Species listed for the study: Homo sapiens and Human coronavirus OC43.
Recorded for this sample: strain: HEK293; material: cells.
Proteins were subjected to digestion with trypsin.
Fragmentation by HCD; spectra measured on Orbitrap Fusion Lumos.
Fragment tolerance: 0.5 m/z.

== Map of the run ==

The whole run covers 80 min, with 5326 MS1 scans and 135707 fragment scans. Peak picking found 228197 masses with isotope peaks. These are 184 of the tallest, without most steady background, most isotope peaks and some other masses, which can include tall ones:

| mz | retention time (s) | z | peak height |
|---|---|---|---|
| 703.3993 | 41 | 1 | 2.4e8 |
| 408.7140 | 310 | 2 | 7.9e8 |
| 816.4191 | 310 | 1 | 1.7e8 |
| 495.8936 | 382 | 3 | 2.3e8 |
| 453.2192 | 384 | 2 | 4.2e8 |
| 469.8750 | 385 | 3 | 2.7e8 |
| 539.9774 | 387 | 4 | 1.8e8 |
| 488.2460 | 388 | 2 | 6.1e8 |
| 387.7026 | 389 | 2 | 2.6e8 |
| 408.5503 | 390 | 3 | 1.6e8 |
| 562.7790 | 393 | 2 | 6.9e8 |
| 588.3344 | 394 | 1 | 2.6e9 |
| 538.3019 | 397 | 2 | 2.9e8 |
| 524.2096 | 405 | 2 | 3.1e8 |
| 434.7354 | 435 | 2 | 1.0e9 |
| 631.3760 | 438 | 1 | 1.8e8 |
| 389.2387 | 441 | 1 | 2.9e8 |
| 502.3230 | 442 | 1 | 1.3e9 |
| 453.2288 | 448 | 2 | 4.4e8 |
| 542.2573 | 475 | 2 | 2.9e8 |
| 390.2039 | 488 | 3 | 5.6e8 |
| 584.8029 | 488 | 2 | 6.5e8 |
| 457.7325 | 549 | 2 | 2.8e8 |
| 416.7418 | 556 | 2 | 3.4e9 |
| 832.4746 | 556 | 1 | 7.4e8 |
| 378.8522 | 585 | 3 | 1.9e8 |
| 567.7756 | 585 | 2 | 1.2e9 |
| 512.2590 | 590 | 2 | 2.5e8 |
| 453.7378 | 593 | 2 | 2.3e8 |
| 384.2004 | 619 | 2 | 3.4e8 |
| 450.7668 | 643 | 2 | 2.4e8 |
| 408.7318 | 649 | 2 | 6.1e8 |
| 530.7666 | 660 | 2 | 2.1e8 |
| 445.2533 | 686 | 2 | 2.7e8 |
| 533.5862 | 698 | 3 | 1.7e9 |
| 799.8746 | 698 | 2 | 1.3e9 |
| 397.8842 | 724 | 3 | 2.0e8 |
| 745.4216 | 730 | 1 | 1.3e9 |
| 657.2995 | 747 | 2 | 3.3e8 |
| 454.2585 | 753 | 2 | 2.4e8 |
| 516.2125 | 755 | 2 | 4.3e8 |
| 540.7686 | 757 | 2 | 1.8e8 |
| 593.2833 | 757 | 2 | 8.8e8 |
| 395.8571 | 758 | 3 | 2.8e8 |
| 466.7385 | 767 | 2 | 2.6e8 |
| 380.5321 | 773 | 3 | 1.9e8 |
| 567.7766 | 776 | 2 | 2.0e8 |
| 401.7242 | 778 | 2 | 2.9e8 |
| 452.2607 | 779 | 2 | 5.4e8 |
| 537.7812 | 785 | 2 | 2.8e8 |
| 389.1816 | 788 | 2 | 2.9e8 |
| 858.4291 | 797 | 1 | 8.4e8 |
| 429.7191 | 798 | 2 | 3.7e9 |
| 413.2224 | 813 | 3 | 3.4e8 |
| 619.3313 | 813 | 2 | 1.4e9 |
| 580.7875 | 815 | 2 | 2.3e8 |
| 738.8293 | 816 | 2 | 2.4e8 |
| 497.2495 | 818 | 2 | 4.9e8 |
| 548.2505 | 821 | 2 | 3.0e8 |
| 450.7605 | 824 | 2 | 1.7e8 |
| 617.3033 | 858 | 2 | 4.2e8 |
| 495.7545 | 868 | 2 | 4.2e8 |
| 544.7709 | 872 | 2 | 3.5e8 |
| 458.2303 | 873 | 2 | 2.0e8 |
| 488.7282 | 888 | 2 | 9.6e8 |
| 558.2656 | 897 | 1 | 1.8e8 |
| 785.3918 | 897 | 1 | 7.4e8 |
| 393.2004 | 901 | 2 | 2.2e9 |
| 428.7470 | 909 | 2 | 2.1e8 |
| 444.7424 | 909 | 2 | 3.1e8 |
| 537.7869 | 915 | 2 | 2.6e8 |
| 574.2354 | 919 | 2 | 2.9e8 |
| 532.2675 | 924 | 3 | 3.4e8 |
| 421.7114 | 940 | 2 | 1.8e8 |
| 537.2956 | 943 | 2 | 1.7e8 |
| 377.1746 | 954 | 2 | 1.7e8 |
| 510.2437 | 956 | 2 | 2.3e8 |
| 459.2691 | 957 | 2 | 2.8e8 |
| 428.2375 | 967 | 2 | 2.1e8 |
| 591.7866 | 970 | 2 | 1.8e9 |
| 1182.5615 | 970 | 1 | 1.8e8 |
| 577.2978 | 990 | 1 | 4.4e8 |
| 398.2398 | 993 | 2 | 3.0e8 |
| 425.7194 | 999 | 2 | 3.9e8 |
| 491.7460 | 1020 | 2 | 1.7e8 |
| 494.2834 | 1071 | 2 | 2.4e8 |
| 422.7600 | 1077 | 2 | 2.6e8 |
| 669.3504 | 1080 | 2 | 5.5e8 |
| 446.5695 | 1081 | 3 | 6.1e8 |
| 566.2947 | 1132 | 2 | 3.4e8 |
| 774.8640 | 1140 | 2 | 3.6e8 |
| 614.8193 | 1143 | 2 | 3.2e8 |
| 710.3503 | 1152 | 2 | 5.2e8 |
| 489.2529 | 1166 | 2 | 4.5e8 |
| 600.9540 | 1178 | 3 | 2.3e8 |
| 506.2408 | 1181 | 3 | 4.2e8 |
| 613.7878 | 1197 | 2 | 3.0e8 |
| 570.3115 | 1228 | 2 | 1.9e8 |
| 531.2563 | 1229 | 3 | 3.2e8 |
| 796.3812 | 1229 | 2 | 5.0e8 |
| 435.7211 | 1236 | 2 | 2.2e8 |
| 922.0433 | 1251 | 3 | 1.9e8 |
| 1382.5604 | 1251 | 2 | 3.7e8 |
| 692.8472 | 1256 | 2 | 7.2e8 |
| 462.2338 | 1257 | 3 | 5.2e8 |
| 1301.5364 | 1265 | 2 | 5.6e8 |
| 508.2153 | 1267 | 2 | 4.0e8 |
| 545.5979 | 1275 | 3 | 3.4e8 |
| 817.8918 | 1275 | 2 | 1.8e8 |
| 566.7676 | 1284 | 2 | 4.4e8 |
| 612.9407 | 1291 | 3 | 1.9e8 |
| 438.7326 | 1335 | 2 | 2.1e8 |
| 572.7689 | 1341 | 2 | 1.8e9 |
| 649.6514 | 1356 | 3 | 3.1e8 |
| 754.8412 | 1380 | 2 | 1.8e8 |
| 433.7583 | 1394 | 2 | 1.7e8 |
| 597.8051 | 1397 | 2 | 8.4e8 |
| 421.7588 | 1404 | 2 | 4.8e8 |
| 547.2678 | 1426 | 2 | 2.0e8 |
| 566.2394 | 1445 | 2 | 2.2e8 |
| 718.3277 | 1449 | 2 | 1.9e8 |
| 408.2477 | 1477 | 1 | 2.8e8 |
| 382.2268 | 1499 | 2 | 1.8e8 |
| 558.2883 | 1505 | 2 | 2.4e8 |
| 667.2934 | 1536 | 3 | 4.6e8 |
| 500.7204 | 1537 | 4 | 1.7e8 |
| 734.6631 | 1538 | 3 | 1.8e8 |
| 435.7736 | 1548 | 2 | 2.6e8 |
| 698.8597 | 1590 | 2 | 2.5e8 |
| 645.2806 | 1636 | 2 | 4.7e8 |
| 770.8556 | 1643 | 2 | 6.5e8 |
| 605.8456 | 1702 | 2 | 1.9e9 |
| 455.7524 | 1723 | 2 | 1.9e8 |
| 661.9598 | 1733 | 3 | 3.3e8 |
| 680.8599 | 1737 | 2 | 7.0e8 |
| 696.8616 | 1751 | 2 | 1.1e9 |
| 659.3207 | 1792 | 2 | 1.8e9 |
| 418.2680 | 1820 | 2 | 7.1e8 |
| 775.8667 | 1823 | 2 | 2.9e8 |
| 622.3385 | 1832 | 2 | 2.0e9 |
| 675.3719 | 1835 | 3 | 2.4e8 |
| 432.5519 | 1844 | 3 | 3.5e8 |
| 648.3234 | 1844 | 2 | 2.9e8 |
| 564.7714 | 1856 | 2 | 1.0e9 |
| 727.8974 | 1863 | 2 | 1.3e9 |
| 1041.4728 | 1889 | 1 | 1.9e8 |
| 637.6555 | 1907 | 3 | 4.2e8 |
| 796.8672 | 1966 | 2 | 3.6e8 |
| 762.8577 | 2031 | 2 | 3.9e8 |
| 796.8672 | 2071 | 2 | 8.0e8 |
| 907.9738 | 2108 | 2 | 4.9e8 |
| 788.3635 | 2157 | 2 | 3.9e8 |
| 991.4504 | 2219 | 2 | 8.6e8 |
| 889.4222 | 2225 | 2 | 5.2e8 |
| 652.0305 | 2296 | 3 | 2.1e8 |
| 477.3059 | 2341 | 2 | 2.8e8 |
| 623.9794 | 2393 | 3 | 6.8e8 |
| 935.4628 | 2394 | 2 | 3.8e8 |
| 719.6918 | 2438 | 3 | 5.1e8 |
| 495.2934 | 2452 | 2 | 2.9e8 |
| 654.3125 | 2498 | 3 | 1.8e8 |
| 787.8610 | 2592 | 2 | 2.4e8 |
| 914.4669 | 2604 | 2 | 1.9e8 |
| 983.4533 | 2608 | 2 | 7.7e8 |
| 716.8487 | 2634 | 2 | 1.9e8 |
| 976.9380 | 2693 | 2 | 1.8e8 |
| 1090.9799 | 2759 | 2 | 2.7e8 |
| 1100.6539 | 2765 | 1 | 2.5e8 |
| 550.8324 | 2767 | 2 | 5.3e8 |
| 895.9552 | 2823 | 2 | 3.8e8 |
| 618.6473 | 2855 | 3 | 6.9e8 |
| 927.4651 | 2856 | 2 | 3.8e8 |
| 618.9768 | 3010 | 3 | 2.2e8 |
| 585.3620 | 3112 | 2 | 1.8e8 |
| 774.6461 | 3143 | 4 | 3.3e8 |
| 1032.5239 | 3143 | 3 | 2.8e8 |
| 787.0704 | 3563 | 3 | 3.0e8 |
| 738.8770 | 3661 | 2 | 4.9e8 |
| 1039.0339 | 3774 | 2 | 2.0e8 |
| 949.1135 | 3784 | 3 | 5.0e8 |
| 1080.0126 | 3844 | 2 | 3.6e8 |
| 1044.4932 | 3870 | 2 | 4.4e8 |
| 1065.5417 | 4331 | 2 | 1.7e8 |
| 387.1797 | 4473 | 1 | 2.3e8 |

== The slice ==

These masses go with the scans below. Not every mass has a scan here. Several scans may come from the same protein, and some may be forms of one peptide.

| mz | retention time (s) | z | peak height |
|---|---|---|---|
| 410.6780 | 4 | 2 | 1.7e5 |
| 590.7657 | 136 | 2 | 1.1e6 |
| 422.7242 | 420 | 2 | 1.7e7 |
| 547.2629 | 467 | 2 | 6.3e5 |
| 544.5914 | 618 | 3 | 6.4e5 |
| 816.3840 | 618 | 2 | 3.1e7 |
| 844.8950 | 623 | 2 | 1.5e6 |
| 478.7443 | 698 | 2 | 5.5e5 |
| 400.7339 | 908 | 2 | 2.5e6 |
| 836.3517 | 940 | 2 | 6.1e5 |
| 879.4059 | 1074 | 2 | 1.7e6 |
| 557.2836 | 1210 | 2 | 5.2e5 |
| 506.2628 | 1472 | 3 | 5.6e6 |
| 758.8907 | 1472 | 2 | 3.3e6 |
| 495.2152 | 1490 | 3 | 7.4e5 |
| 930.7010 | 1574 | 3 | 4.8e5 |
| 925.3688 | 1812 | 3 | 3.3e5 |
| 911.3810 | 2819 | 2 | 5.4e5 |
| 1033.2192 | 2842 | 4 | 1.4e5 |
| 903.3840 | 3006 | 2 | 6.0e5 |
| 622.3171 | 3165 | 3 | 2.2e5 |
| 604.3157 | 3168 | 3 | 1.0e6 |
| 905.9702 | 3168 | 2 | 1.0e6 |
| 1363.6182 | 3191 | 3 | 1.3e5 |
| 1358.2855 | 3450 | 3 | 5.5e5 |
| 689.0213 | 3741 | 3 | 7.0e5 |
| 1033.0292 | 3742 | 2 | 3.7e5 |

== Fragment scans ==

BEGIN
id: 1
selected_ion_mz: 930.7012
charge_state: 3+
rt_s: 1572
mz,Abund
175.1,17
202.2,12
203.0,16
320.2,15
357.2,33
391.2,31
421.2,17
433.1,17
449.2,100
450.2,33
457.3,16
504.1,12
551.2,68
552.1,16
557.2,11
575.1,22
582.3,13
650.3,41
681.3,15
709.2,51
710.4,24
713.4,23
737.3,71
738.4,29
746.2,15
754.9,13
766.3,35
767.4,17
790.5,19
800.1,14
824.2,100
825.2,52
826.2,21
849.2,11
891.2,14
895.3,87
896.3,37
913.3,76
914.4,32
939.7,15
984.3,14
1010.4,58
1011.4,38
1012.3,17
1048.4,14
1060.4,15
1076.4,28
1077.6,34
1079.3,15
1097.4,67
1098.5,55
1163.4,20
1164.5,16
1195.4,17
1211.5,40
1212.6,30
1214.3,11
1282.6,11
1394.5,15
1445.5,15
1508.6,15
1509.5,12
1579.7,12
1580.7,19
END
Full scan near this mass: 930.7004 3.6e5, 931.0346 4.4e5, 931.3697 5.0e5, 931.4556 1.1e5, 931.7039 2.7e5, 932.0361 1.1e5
Assignments:
mz,ion
175.1,y1 +R
391.2,y3 +SE
551.2,y4 +C(+57.02)
650.3,y5 +V
737.3,y6 +S
824.2,y7 +S
895.3,y8 +A
1010.4,y9 +D
1097.4,y10 +S
1211.5,y11 +N
1282.6,y12 +A
320.2,b2 +RY
449.2,b3 +E
709.2,b5 +PY
766.3,b6 +G
913.3,b7 +M(+15.99)
457.3,b7²⁺
1076.4,b8 +Y
1163.4,b9 +S
582.3,b9²⁺
1508.6,b12 +DDD
754.9,b12²⁺
1579.7,b13 +A
790.5,b13²⁺
891.2,b15²⁺ +NS
984.3,b17²⁺ +DA
421.2,a3
681.3,a5
1048.4,a8
450.2,b3+i
552.1,y4+i
710.4,b5+i
738.4,y6+i
767.4,b6+i
825.2,y7+i
896.3,y8+i
914.4,b7+i
1011.4,y9+i
1098.5,y10+i
1164.5,b9+i
1212.6,y11+i
1509.5,b12+i
Best match: RYEPYGM(+15.99)YSDDDANSDASSVC(+57.02)SER
How sure: 0.99

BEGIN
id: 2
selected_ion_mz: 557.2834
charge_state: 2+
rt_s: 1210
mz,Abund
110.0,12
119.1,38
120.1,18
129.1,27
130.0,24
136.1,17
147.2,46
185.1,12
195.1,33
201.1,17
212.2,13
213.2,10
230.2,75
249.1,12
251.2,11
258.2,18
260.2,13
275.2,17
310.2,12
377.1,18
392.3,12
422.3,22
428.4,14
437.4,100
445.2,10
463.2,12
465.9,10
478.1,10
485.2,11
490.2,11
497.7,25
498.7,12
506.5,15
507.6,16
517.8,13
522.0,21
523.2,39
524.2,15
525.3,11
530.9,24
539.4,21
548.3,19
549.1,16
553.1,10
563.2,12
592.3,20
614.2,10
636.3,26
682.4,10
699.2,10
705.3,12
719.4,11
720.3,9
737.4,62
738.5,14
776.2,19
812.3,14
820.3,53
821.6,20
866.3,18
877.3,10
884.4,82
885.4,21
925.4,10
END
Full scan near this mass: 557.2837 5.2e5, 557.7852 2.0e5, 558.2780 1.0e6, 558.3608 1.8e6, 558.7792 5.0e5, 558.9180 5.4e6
Assignments:
mz,ion
147.2,y1 +K
275.2,y2 +Q
422.3,y3 +F
523.2,y4 +T
636.3,y5 +L
737.4,y6 +T
884.4,y7 +M(+15.99)
230.2,b2 +TQ
377.1,b3 +M(+15.99)
478.1,b4 +T
129.1,y1-H2O
258.2,y2-NH3
212.2,b2-H2O
548.3,precursor-H2O²⁺
524.2,y4+i
738.5,y6+i
885.4,y7+i
Best match: TQM(+15.99)TLTFQK
How sure: 0.99

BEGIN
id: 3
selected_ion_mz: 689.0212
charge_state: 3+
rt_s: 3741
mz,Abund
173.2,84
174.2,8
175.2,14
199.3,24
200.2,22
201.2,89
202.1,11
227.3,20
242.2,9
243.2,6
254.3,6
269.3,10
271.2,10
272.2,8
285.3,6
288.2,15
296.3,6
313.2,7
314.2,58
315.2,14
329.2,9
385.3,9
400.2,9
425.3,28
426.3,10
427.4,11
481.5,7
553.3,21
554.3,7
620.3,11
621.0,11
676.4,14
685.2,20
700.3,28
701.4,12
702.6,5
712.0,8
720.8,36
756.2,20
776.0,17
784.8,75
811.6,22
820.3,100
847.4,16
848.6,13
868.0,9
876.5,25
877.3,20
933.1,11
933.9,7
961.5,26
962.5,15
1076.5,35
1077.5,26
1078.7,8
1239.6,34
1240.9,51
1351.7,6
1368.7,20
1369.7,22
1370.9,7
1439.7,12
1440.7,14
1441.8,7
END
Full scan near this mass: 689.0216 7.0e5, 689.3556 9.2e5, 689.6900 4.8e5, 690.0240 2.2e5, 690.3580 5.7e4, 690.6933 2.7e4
Assignments:
mz,ion
175.2,y1 +R
288.2,y2 +L
425.3,y3 +H
553.3,y4 +Q
700.3,y5 +F
847.4,y6 +F
961.5,y7 +N
481.5,y7²⁺
1076.5,y8 +D
1239.6,y9 +Y
620.3,y9²⁺
1368.7,y10 +E
685.2,y10²⁺
1439.7,y11 +A
720.8,y11²⁺
756.2,y12²⁺ +A
784.8,y13²⁺ +G
820.3,y14²⁺ +A
876.5,y15²⁺ +L
933.1,y16²⁺ +L
201.2,b2 +SL
314.2,b3 +L
427.4,b4 +L
271.2,y2-NH3
1351.7,y10-NH3
296.3,b3-H2O
173.2,a2
426.3,y3+i
554.3,y4+i
701.4,y5+i
962.5,y7+i
1077.5,y8+i
1440.7,y11+i
Best match: SLLLAGAAEYDNFFQHLR
How sure: 0.99

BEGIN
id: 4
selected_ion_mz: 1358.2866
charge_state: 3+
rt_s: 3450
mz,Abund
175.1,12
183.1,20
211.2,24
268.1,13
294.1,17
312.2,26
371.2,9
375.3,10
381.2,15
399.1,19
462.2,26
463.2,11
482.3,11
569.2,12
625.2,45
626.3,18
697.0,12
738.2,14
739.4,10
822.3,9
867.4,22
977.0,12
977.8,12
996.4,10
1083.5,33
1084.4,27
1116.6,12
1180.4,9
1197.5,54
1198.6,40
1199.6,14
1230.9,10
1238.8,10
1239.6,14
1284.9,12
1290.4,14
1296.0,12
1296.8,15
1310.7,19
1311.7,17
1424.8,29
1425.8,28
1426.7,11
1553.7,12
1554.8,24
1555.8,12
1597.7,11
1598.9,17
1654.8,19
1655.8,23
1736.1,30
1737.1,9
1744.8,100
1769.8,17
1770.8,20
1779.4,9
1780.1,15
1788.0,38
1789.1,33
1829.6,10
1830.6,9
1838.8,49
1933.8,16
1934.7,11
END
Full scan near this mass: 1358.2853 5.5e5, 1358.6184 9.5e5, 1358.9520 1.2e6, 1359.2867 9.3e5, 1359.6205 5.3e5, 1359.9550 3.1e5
Assignments:
mz,ion
175.1,y1 +R
375.3,y3 +SL
462.2,y4 +S
625.2,y5 +Y
867.4,y7 +EI
996.4,y8 +E
1083.5,y9 +S
1197.5,y10 +N
1310.7,y11 +L
1424.8,y12 +N
1553.7,y13 +E
1654.8,y14 +T
1769.8,y15 +D
1238.8,y21²⁺
399.1,b4
294.1,b6²⁺ +TS
1597.7,b16
268.1,b3-H2O
381.2,b4-H2O
482.3,b5-H2O
569.2,b6-H2O
463.2,y4+i
626.3,y5+i
1084.4,y9+i
1198.6,y10+i
1311.7,y11+i
1425.8,y12+i
1655.8,y14+i
1770.8,y15+i
Best match: TSPLTSPTNC(+57.02)SHGGLSPSMLDYDTENLNSEEIYSSLR
How sure: 0.90

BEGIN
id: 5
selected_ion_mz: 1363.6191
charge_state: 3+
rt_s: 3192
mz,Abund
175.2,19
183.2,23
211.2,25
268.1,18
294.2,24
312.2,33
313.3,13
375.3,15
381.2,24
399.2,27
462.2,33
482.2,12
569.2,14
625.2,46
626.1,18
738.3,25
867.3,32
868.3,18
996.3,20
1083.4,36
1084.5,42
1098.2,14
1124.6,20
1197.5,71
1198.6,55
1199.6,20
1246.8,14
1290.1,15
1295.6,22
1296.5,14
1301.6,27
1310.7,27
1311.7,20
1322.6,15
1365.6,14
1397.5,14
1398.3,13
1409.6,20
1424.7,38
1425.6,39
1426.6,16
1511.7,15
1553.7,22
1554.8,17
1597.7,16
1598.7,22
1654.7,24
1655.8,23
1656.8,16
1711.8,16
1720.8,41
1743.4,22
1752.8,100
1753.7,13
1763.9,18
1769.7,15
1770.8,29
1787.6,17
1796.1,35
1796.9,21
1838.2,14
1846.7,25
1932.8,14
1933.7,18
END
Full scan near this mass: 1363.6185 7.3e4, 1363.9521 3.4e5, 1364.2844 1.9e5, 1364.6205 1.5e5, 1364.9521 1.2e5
Relative to scan 4, the neutral mass is about 16.00 Da heavier. Shared peaks include scan 4's y8, y9, y10, y11, y12, y13, y14 and y15. Shifted by that mass, divided by the ion's charge: that scan's y21²⁺ to 1246.8.
Assignments:
mz,ion
175.2,y1 +R
375.3,y3 +SL
462.2,y4 +S
625.2,y5 +Y
738.3,y6 +I
867.3,y7 +E
996.3,y8 +E
1083.4,y9 +S
1197.5,y10 +N
1310.7,y11 +L
1424.7,y12 +N
1553.7,y13 +E
1654.7,y14 +T
1769.7,y15 +D
1932.8,y16 +Y
1246.8,y21²⁺
1290.1,y22²⁺ +S
399.2,b4
294.2,b6²⁺ +TS
1397.5,b14
1597.7,b16 +LS
1752.8,y15-NH3
268.1,b3-H2O
381.2,b4-H2O
482.2,b5-H2O
569.2,b6-H2O
1322.6,b13-H2O
626.1,y5+i
868.3,y7+i
1198.6,y10+i
1311.7,y11+i
1425.6,y12+i
1554.8,y13+i
1655.8,y14+i
1753.7,y15-NH3+i
1933.7,y16+i
Best match: TSPLTSPTNC(+57.02)SHGGLSPSM(+15.99)LDYDTENLNSEEIYSSLR
How sure: 0.99

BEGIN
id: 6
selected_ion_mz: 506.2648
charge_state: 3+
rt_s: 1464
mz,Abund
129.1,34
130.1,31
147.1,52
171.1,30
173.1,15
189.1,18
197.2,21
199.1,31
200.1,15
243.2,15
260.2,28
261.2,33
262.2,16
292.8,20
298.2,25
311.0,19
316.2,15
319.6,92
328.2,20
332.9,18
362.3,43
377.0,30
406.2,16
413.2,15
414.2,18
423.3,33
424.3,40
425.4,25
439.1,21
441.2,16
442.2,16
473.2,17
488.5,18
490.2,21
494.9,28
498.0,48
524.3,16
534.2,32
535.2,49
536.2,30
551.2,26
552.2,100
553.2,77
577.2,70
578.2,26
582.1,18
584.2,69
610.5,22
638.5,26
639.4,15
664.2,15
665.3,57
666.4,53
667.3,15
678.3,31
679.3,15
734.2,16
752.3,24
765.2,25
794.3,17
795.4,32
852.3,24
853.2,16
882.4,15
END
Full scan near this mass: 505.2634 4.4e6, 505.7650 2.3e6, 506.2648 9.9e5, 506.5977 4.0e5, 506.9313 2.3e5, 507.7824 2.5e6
Assignments:
mz,ion
147.1,y1 +K
261.2,y2 +N
362.3,y3 +T
490.2,y4 +Q
577.2,y5 +S
678.3,y6 +T
765.2,y7 +S
852.3,y8 +S
439.1,b4
552.2,b5 +I
665.3,b6 +L
752.3,b7 +S
377.0,b7²⁺
129.1,y1-H2O
534.2,b5-H2O
524.3,a5
679.3,y6+i
853.2,y8+i
Best match: GPFHILSSTSQTNK
How sure: 0.99

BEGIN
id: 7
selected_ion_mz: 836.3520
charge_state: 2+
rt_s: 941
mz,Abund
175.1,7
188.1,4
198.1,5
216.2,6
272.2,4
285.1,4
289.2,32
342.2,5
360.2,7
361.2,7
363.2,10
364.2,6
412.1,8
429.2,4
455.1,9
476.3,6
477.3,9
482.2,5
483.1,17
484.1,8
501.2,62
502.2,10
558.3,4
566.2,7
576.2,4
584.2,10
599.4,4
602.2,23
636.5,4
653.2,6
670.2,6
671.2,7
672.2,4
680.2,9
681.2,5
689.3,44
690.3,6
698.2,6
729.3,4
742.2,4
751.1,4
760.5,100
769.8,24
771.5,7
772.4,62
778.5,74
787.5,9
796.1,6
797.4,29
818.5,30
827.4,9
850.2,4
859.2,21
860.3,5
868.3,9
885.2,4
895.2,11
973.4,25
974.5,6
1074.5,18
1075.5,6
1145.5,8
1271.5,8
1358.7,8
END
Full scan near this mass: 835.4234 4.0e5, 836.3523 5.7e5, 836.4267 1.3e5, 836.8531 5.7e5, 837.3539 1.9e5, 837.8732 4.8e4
Assignments:
mz,ion
175.1,y1 +R
289.2,y2 +N
501.2,y4 +PD
602.2,y5 +T
689.3,y6 +S
760.5,y7 +A
859.2,y8 +V
973.4,y9 +N
1074.5,y10 +T
1145.5,y11 +A
772.4,y15²⁺
216.2,b2 +QS
360.2,b4 +SG
272.2,y2-NH3
483.1,y4-H2O
584.2,y5-H2O
742.2,y7-H2O
1271.5,y13-H3PO4
636.5,y13-H3PO4²⁺
1358.7,y14-H3PO4
198.1,b2-H2O
285.1,b3-H2O
342.2,b4-H2O
429.2,b5-H3PO4
796.1,b8-NH3
895.2,b9-NH3
188.1,a2
787.5,precursor-H3PO4²⁺
827.4,precursor-H2O²⁺
502.2,y4+i
690.3,y6+i
860.3,y8+i
974.5,y9+i
1075.5,y10+i
Best match: QSSGS(+79.97)ATNVASTPDNR
How sure: 0.95

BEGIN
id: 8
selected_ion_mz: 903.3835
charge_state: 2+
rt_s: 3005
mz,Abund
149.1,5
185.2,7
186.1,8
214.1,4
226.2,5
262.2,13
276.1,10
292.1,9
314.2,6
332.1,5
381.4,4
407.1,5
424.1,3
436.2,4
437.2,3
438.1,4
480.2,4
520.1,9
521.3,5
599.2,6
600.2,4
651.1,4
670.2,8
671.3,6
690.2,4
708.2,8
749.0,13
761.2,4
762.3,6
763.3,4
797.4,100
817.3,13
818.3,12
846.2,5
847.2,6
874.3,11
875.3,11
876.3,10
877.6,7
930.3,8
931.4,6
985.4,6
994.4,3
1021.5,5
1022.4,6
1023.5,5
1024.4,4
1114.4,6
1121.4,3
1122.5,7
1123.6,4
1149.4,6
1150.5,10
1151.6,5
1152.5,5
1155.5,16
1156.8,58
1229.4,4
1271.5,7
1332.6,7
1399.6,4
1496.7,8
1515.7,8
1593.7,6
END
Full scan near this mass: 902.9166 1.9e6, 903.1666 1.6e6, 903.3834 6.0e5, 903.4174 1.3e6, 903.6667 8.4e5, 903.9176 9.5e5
Assignments:
mz,ion
436.2,y3 +NFR
599.2,y4 +Y
670.2,y5 +A
817.3,y6 +F
930.3,y7 +L
1155.5,y9 +PQ
1399.6,y11 +ED
292.1,b2 +MC(+57.02)
407.1,b3 +D
651.1,b5 +ED
1496.7,y12-H2O
749.0,y12-H2O²⁺
Best match: MC(+57.02)DEDPQLFAYNFR
How sure: 0.90

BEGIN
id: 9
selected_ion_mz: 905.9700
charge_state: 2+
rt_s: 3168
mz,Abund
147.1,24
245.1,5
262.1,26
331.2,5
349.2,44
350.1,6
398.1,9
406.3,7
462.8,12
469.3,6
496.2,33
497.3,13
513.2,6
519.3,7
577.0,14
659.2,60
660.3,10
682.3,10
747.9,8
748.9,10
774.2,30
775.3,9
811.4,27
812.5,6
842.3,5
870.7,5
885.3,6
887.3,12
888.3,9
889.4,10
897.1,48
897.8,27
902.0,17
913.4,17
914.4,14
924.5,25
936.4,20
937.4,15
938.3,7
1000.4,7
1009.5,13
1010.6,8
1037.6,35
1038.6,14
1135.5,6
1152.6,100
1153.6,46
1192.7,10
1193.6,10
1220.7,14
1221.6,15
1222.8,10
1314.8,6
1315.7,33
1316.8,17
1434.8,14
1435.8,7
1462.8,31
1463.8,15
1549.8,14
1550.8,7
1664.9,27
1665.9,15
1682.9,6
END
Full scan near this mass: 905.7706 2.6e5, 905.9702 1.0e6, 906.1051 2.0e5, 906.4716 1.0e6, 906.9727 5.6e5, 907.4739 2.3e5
Assignments:
mz,ion
147.1,y1 +K
262.1,y2 +D
349.2,y3 +S
496.2,y4 +F
659.2,y5 +Y
774.2,y6 +D
887.3,y7 +I
1000.4,y8 +L
398.1,b3 +RLQ
497.3,b4 +V
682.3,b6 +GQ
811.4,b7 +E
406.3,b7²⁺
924.5,b8 +L
462.8,b8²⁺
1037.6,b9 +I
519.3,b9²⁺
1152.6,b10 +D
577.0,b10²⁺
1315.7,b11 +Y
1462.8,b12 +F
1549.8,b13 +S
1664.9,b14 +D
245.1,y2-NH3
331.2,y3-H2O
1135.5,b10-NH3
469.3,a4
897.1,precursor-H2O²⁺
350.1,y3+i
660.3,y5+i
775.3,y6+i
812.5,b7+i
1038.6,b9+i
1153.6,b10+i
1316.8,b11+i
1463.8,b12+i
1550.8,b13+i
1665.9,b14+i
Best match: RLQVGQELIDYFSDK
How sure: 0.99

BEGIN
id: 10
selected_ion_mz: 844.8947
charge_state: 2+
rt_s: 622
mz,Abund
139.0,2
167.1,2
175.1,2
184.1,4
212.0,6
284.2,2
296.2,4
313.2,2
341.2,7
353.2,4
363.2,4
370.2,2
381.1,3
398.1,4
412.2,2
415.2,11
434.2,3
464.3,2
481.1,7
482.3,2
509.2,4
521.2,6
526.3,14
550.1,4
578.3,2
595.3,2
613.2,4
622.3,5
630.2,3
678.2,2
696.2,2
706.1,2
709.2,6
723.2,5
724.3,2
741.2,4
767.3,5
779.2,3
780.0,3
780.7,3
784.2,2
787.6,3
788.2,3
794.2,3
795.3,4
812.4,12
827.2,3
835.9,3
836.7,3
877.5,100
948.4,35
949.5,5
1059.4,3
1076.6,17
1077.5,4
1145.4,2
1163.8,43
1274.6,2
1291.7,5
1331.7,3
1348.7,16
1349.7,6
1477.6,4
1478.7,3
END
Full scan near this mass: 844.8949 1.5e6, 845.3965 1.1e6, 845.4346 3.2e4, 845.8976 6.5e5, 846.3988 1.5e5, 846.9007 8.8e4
Assignments:
mz,ion
175.1,y1 +R
363.2,y3 +ST
434.2,y4 +A
521.2,y5 +S
622.3,y6 +T
709.2,y7 +S
877.5,y9 +PA
948.4,y10 +A
1076.6,y11 +Q
1163.8,y12 +S
1291.7,y13 +Q
1348.7,y14 +G
1477.6,y15 +E
212.0,b2 +(+57.02)-GP
341.2,b3 +E
398.1,b4 +G
526.3,b5 +Q
613.2,b6 +S
741.2,b7 +Q
812.4,b8 +A
1274.6,y13-NH3
1331.7,y14-NH3
509.2,b5-NH3
595.3,b6-H2O
723.2,b7-H2O
794.2,b8-H2O
795.3,b8-NH3
184.1,a2
313.2,a3
370.2,a4
835.9,precursor-H2O²⁺
949.5,y10+i
1077.5,y11+i
1349.7,y14+i
1478.7,y15+i
Best match: (+57.02)-GPEGQSQAPASTSASTR
How sure: 0.80

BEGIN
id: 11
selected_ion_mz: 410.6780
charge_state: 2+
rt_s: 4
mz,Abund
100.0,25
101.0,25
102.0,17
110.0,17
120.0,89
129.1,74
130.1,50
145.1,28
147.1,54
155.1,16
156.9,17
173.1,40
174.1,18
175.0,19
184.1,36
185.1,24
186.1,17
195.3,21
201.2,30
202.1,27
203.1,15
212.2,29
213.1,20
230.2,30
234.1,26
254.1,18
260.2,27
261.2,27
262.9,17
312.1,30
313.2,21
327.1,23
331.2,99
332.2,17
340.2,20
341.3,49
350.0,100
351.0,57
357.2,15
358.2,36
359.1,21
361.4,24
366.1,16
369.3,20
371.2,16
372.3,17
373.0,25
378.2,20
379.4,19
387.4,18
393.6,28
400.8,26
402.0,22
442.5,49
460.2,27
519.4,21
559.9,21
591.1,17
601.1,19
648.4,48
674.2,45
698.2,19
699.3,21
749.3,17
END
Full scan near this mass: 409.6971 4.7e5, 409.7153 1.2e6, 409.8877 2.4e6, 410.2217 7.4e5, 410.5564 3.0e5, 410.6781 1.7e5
Assignments:
mz,ion
147.1,y1 +K
234.1,y2 +S
331.2,y3 +P
460.2,y4 +E
591.1,y5 +M
230.2,b2 +ND
674.2,b6
129.1,y1-H2O
Best match: NDMEPSK
How sure: 0.99

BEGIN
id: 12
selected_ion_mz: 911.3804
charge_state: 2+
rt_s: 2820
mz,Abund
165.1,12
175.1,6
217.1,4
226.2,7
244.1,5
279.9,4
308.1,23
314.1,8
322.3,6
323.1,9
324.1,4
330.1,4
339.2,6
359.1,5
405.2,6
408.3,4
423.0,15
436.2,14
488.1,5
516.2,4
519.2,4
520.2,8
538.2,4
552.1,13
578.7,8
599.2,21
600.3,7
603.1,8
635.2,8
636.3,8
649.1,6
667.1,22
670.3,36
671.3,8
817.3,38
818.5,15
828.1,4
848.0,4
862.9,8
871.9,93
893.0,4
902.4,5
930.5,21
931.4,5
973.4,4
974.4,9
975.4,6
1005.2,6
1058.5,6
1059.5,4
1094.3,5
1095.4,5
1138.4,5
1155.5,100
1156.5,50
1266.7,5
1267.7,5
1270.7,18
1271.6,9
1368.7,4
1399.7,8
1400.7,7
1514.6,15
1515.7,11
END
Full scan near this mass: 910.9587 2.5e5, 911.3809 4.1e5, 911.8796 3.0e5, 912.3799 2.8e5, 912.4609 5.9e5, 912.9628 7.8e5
Relative to scan 8, the neutral mass is about 15.99 Da heavier. Recurring here: scan 8's y3, y4, y5, y6, y7, y9 and y11. Shifted by that mass: scan 8's b2 to 308.1, b3 to 423.0, b5 to 667.1.
Assignments:
mz,ion
175.1,y1 +R
322.3,y2 +F
436.2,y3 +N
599.2,y4 +Y
670.3,y5 +A
817.3,y6 +F
930.5,y7 +L
1058.5,y8 +Q
1155.5,y9 +P
578.7,y9²⁺
1270.7,y10 +D
636.3,y10²⁺
1399.7,y11 +E
1514.6,y12 +D
308.1,b2 +M(+15.99)C(+57.02)
423.0,b3 +D
552.1,b4 +E
667.1,b5 +D
1005.2,b8 +PQL
1138.4,y9-NH3
405.2,b3-H2O
649.1,b5-H2O
279.9,a2
902.4,precursor-H2O²⁺
600.3,y4+i
671.3,y5+i
818.5,y6+i
931.4,y7+i
1059.5,y8+i
1156.5,y9+i
1271.6,y10+i
1400.7,y11+i
1515.7,y12+i
Best match: M(+15.99)C(+57.02)DEDPQLFAYNFR
How sure: 0.99

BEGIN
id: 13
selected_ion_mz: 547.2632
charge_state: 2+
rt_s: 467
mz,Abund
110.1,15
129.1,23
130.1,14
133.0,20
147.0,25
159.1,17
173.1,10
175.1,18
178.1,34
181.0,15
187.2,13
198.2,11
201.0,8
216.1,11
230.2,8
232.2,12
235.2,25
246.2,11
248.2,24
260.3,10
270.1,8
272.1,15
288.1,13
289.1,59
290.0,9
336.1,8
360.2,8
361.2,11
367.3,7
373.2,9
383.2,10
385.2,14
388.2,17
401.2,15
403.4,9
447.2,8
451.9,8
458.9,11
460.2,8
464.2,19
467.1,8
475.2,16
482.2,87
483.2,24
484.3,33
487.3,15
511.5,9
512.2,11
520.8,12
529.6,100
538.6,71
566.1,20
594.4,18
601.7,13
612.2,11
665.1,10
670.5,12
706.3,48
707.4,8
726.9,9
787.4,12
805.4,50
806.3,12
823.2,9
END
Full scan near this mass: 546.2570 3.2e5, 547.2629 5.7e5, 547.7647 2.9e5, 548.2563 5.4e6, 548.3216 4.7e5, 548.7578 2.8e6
Assignments:
mz,ion
147.0,y1 +K
248.2,y2 +T
385.2,y3 +H
482.2,y4 +P
706.3,y6 +SH
805.4,y7 +V
403.4,y7²⁺
289.1,b2 +C(+57.02)Q
388.2,b3 +V
475.2,b4 +S
612.2,b5 +H
129.1,y1-H2O
230.2,y2-H2O
367.3,y3-H2O
464.2,y4-H2O
787.4,y7-H2O
272.1,b2-NH3
133.0,a1
360.2,a3
538.6,precursor-H2O²⁺
110.1,immonium H
483.2,y4+i
707.4,y6+i
806.3,y7+i
Best match: C(+57.02)QVSHPHTK
How sure: 0.99

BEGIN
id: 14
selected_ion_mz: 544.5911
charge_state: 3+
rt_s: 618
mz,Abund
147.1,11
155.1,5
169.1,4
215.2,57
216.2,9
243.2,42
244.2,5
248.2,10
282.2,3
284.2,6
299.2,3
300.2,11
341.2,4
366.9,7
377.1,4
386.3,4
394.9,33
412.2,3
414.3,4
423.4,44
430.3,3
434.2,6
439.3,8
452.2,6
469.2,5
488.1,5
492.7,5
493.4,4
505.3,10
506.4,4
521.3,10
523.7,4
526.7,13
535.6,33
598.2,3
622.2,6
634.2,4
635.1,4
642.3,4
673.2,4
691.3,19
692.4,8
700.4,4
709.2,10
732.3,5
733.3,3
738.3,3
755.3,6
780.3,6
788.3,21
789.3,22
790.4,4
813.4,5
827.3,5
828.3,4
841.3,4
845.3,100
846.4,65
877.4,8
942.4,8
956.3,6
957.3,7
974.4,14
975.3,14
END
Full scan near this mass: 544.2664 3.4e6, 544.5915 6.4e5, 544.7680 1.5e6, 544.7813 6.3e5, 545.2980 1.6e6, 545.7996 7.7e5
Assignments:
mz,ion
434.2,y4
521.3,y5 +S
622.2,y6 +T
709.2,y7 +S
780.3,y8 +A
877.4,y9 +P
439.3,y9²⁺
788.3,y16²⁺
155.1,b2 +GP
284.2,b3 +E
341.2,b4 +G
469.2,b5 +Q
755.3,b8 +SQA
691.3,y7-H2O
452.2,b5-NH3
Best match: GPEGQSQAPASTSASTR
How sure: 0.90

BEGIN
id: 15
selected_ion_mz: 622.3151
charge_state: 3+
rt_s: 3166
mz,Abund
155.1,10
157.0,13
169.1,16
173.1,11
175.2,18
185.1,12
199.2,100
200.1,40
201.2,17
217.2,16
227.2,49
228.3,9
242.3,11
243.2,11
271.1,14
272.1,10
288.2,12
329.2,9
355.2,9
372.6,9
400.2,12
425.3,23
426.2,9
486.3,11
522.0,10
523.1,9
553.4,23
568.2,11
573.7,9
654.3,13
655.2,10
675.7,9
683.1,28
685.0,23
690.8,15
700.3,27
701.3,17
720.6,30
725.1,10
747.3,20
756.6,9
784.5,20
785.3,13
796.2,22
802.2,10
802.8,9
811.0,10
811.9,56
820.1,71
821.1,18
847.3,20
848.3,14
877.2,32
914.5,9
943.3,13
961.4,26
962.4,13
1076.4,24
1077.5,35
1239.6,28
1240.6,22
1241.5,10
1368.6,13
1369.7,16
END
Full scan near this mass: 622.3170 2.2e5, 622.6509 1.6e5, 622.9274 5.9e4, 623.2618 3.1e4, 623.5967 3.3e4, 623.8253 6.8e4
Relative to scan 3, the neutral mass is about 200.12 Da lighter. Recurring here: scan 3's y7, y8, y9, y10, y10²⁺, y11²⁺, y13²⁺ and y14²⁺. Shifted by that mass: scan 3's b4 to 227.2 (b2 here).
Assignments:
mz,ion
175.2,y1 +R
288.2,y2 +L
425.3,y3 +H
553.4,y4 +Q
700.3,y5 +F
847.3,y6 +F
961.4,y7 +N
1076.4,y8 +D
1239.6,y9 +Y
1368.6,y10 +E
685.0,y10²⁺
720.6,y11²⁺ +A
784.5,y13²⁺ +GA
820.1,y14²⁺ +A
227.2,b2 +LL
355.2,b4 +AG
157.0,y1-H2O
271.1,y2-NH3
199.2,a2
848.3,y6+i
962.4,y7+i
1240.6,y9+i
Best match: LLAGAAEYDNFFQHLR
How sure: 0.99

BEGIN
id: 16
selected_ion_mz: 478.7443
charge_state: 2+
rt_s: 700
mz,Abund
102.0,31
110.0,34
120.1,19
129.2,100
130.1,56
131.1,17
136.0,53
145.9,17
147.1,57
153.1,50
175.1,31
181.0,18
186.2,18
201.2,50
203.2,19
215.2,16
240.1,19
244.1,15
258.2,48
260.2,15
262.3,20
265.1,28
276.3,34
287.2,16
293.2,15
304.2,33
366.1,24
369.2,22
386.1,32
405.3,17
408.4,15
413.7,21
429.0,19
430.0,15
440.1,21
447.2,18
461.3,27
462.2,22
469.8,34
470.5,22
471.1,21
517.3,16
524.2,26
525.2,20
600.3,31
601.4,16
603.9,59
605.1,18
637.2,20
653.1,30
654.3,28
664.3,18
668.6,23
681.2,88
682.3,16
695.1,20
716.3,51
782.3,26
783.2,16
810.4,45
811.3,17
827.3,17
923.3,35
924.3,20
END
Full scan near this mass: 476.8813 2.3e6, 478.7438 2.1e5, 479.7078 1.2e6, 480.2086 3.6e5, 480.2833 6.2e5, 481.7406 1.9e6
Assignments:
mz,ion
147.1,y1 +K
653.1,y5
304.2,b2 +FR
681.2,b5 +TFE
810.4,b6 +E
129.2,y1-H2O
287.2,b2-NH3
664.3,b5-NH3
276.3,y2 or a2
405.3,b3 or y3
469.8,precursor-H2O²⁺
682.3,b5+i
811.3,b6+i
Best match: FRTFEEK
How sure: 0.90

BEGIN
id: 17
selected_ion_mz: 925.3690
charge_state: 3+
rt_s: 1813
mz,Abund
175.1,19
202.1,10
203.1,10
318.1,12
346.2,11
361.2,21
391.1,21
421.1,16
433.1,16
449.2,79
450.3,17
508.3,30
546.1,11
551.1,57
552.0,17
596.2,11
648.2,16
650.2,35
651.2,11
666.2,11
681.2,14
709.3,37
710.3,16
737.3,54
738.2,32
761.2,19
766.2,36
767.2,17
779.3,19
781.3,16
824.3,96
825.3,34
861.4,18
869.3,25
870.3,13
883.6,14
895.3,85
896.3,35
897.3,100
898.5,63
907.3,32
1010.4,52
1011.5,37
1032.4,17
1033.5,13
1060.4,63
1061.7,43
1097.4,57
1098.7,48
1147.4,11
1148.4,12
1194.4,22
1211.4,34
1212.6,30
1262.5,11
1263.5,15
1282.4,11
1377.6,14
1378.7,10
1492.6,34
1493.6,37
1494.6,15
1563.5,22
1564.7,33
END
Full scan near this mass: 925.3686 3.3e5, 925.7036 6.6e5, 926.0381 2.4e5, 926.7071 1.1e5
Compared with scan 1, the neutral mass is about 16.00 Da lighter. Recurring here: scan 1's y5, y6, y7, y8, y9, y10, y11 and y12. Moved by the same mass: that scan's b7 to 897.3, b8 to 1060.4, b9 to 1147.4, b12 to 1492.6, b13 to 1563.5.
Assignments:
mz,ion
175.1,y1 +R
391.1,y3 +SE
551.1,y4 +C(+57.02)
650.2,y5 +V
737.3,y6 +S
824.3,y7 +S
895.3,y8 +A
1010.4,y9 +D
1097.4,y10 +S
1211.4,y11 +N
1282.4,y12 +A
546.1,b4
709.3,b5 +Y
766.2,b6 +G
897.3,b7 +M
1060.4,b8 +Y
1147.4,b9 +S
1262.5,b10 +D
1492.6,b12 +DD
1563.5,b13 +A
1194.4,y11-NH3
421.1,a3
1032.4,a8
449.2,b3 or b7²⁺
552.0,y4+i
651.2,y5+i
710.3,b5+i
738.2,y6+i
767.2,b6+i
825.3,y7+i
896.3,y8+i
898.5,b7+i
1011.5,y9+i
1212.6,y11+i
1493.6,b12+i
Best match: RYEPYGMYSDDDANSDASSVC(+57.02)SER
How sure: 0.99

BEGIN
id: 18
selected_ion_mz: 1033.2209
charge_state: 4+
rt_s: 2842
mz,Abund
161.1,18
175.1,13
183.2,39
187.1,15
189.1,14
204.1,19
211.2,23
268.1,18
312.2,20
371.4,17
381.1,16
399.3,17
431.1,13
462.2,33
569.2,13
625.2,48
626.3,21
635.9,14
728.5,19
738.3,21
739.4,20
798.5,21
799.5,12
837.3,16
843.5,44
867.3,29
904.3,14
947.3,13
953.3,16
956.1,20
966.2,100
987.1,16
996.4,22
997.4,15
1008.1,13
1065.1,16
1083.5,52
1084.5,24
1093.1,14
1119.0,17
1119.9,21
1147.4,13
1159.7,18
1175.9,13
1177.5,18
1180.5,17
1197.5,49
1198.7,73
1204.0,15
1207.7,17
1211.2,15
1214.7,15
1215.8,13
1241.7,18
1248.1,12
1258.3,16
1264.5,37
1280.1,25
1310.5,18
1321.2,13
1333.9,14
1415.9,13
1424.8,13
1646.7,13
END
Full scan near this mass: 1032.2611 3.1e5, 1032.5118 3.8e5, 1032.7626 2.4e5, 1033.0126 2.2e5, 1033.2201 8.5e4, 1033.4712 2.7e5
Assignments: nothing assigned
Best match: no reliable match

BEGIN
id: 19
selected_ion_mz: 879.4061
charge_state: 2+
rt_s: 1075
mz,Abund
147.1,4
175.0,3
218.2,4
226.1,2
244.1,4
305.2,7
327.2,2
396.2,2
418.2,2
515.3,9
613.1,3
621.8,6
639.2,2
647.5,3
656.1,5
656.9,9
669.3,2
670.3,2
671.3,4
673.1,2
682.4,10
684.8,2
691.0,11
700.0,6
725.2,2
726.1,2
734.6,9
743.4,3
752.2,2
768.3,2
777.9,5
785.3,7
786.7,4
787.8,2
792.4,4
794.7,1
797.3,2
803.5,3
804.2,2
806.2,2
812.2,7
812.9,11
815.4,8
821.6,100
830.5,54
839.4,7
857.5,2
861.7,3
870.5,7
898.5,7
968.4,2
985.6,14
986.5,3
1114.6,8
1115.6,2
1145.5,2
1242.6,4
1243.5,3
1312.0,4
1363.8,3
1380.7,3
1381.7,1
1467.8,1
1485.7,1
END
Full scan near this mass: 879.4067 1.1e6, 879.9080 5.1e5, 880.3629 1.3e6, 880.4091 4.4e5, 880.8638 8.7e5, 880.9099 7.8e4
Assignments:
mz,ion
218.2,y2 +AK
305.2,y3 +S
515.3,y5 +PL
671.3,y6 +R
785.3,y7 +N
898.5,y8 +L
985.6,y9 +S
1114.6,y10 +E
792.4,y14²⁺
175.0,b2 +SS
968.4,y9-NH3
700.0,y13-H3PO4²⁺
1485.7,y14-H3PO4
743.4,y14-H3PO4²⁺
244.1,b3-H2O
1145.5,b11-H3PO4
830.5,precursor-H3PO4²⁺
870.5,precursor-H2O²⁺
986.5,y9+i
1115.6,y10+i
Best match: SSSSS(+79.97)QESLNRPLSAK
How sure: 0.80
Could also be: SSSS(+79.97)SQESLNRPLSAK - 0.10
Positional isomers that this scan does not fully resolve.

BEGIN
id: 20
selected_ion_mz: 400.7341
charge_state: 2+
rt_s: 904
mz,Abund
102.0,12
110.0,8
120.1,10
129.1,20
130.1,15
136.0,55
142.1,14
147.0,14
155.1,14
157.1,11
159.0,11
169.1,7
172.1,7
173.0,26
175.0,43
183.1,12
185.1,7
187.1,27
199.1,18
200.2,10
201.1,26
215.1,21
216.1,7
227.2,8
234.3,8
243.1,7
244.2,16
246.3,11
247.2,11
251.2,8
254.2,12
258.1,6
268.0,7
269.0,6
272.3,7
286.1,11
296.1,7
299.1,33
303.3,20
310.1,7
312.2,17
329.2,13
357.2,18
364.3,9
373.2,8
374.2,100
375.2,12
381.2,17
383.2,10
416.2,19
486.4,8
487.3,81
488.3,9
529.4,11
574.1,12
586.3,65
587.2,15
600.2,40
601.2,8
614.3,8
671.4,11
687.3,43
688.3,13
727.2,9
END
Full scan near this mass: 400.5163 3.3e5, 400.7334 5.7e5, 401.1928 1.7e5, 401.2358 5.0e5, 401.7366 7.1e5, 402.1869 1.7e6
Assignments:
mz,ion
175.0,y1 +R
303.3,y2 +Q
374.2,y3 +A
487.3,y4 +L
244.2,y4²⁺
600.2,y5 +L
671.4,y6 +A
201.1,b2 +EA
157.1,y1-H2O
357.2,y3-NH3
183.1,b2-H2O
296.1,b3-H2O
102.0,a1
173.0,a2
286.1,a3 or y2-NH3
375.2,y3+i
488.3,y4+i
601.2,y5+i
Best match: EALLAQR
How sure: 0.99

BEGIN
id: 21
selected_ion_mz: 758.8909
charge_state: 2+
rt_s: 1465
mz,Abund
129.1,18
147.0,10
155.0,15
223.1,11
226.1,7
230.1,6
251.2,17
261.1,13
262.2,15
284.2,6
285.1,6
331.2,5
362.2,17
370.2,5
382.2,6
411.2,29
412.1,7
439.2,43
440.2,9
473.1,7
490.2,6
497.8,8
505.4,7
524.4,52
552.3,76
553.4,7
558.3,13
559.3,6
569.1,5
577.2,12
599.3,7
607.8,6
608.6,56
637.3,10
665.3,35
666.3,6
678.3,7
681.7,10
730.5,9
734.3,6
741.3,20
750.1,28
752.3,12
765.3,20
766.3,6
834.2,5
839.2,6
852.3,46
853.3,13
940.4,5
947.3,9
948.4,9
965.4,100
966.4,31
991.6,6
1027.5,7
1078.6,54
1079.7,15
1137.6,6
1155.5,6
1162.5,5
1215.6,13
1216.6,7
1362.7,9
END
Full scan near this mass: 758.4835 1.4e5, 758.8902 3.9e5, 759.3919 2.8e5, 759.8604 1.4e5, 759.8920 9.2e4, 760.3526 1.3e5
Same neutral mass as scan 6, at another charge and at about the same time. Recurring here: that scan's y1, y2, y3, y4, y5, y6, y7 and y8.
Assignments:
mz,ion
147.0,y1 +K
261.1,y2 +N
362.2,y3 +T
490.2,y4 +Q
577.2,y5 +S
678.3,y6 +T
765.3,y7 +S
852.3,y8 +S
965.4,y9 +L
1078.6,y10 +I
1215.6,y11 +H
608.6,y11²⁺
1362.7,y12 +F
681.7,y12²⁺
730.5,y13²⁺ +P
155.0,b2 +GP
439.2,b4 +FH
552.3,b5 +I
665.3,b6 +L
752.3,b7 +S
940.4,b9 +ST
1027.5,b10 +S
1155.5,b11 +Q
129.1,y1-H2O
473.1,y4-NH3
947.3,y9-H2O
948.4,y9-NH3
599.3,y11-H2O²⁺
284.2,b3-H2O
734.3,b7-H2O
1137.6,b11-H2O
637.3,a6
411.2,a4 or b8-H2O²⁺
750.1,precursor-H2O²⁺
440.2,b4+i
553.4,b5+i
666.3,b6+i
766.3,y7+i
853.3,y8+i
966.4,y9+i
1079.7,y10+i
1216.6,y11+i
Best match: GPFHILSSTSQTNK
How sure: 0.99

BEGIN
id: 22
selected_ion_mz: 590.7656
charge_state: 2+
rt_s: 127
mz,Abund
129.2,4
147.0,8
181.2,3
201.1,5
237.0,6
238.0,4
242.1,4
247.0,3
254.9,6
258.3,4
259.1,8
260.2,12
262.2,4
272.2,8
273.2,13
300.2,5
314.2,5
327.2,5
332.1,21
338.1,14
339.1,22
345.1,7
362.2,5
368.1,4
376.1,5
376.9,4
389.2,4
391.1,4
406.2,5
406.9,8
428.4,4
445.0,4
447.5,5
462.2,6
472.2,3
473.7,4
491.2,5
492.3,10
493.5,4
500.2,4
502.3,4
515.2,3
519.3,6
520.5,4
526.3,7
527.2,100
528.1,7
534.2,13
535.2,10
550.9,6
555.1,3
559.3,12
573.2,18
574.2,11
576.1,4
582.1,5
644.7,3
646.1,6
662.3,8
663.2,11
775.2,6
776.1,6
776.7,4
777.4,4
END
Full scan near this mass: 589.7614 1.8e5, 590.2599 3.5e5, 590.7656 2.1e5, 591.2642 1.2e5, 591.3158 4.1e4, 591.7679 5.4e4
Assignments:
mz,ion
147.0,y1 +K
262.2,y2 +D
376.1,y3 +N
534.2,y5 +SA
662.3,y6 +Q
332.1,y6²⁺
259.1,b3 +SGN
406.2,b4 +M(+15.99)
242.1,b3-NH3
502.3,b5-NH3
491.2,a5
Best match: SGNM(+15.99)IQSANDK
How sure: 0.99

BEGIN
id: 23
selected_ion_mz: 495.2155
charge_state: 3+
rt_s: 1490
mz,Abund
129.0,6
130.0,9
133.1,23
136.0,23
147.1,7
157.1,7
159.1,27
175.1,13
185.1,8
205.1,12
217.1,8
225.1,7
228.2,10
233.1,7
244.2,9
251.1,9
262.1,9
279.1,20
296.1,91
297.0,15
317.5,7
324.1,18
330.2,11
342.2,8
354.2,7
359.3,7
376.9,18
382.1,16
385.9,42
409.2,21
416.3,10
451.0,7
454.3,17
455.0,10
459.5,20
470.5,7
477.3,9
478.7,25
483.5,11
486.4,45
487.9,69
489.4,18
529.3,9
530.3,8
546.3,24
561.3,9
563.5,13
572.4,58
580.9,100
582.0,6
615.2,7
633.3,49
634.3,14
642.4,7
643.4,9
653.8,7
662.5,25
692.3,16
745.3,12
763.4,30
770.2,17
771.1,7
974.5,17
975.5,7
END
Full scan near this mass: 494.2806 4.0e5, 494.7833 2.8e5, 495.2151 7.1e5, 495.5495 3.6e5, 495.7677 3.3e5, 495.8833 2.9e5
Assignments:
mz,ion
175.1,y1 +R
262.1,y2 +S
409.2,y3 +F
205.1,y3²⁺
546.3,y4 +H
633.3,y5 +S
770.2,y6 +H
385.9,y6²⁺
459.5,y7²⁺ +F
974.5,y8 +G
487.9,y8²⁺
580.9,y9²⁺ +W
662.5,y10²⁺ +Y
324.1,b2 +C(+57.02)Y
157.1,y1-H2O
244.2,y2-H2O
615.2,y5-H2O
478.7,y8-H2O²⁺
133.1,a1
296.1,a2
529.3,b8-H2O²⁺ or y4-NH3
489.4,precursor-H2O³⁺
136.0,immonium Y
159.1,immonium W
634.3,y5+i
771.1,y6+i
975.5,y8+i
Best match: C(+57.02)YWGFHSHFSR
How sure: 0.99

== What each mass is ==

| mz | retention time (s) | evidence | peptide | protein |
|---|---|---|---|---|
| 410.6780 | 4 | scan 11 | NDMEPSK | VAPA |
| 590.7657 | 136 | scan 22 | SGNM(+15.99)IQSANDK | CLASP1 |
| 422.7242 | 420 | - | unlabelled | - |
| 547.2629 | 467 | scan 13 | C(+57.02)QVSHPHTK | AKAP13 |
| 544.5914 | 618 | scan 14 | GPEGQSQAPASTSASTR | AKAP13 |
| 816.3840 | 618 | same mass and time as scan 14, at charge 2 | GPEGQSQAPASTSASTR | AKAP13 |
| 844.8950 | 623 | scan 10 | (+57.02)-GPEGQSQAPASTSASTR (uncertain) | AKAP13, if the peptide is right |
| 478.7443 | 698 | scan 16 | FRTFEEK | ZNF326 |
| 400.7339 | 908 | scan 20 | EALLAQR | AKAP13 |
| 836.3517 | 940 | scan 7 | QSSGS(+79.97)ATNVASTPDNR | CLASP1 |
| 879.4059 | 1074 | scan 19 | SSSSS(+79.97)QESLNRPLSAK (site uncertain) | CLASP1 |
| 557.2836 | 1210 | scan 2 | TQM(+15.99)TLTFQK | TFB1M |
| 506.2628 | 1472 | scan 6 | GPFHILSSTSQTNK | AKAP13 |
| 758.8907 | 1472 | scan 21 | GPFHILSSTSQTNK | AKAP13 |
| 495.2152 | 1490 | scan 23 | C(+57.02)YWGFHSHFSR | CLASP1 |
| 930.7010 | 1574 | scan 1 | RYEPYGM(+15.99)YSDDDANSDASSVC(+57.02)SER | CLASP1 |
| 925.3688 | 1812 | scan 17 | RYEPYGMYSDDDANSDASSVC(+57.02)SER | CLASP1 |
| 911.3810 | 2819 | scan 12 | M(+15.99)C(+57.02)DEDPQLFAYNFR | TFB1M |
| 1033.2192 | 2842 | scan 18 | unlabelled | - |
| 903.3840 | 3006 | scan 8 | MC(+57.02)DEDPQLFAYNFR | TFB1M |
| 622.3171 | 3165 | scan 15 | LLAGAAEYDNFFQHLR | CLASP1 |
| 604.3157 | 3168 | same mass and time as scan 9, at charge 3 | RLQVGQELIDYFSDK | CLASP1 |
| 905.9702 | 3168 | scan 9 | RLQVGQELIDYFSDK | CLASP1 |
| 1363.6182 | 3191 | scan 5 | TSPLTSPTNC(+57.02)SHGGLSPSM(+15.99)LDYDTENLNSEEIYSSLR | a variant or close relative of CLASP1 |
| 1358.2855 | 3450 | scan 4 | TSPLTSPTNC(+57.02)SHGGLSPSMLDYDTENLNSEEIYSSLR | a variant or close relative of CLASP1 |
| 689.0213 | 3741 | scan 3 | SLLLAGAAEYDNFFQHLR | CLASP1 |
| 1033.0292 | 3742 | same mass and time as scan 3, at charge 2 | SLLLAGAAEYDNFFQHLR | CLASP1 |

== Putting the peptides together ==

- Scans 1, 3, 4, 5, 7, 9, 15, 17, 19, 22 and 23: 9 peptides of CLIP-associating protein 1 (CLASP1, Q7Z460) or of its close relatives.
- Scans 2, 8 and 12: 2 peptides of Dimethyladenosine transferase 1, mitochondrial (TFB1M, Q8WVM0). These scans cover residues 170-178 and 310-323 of its 346 residues.
- Scans 6, 13, 14, 20 and 21: 4 peptides of A-kinase anchor protein 13 (AKAP13, Q12802). These scans cover residues 2616-2622, 2685-2693 and 2742-2772 of its 2813 residues. Scan 10 may belong here too.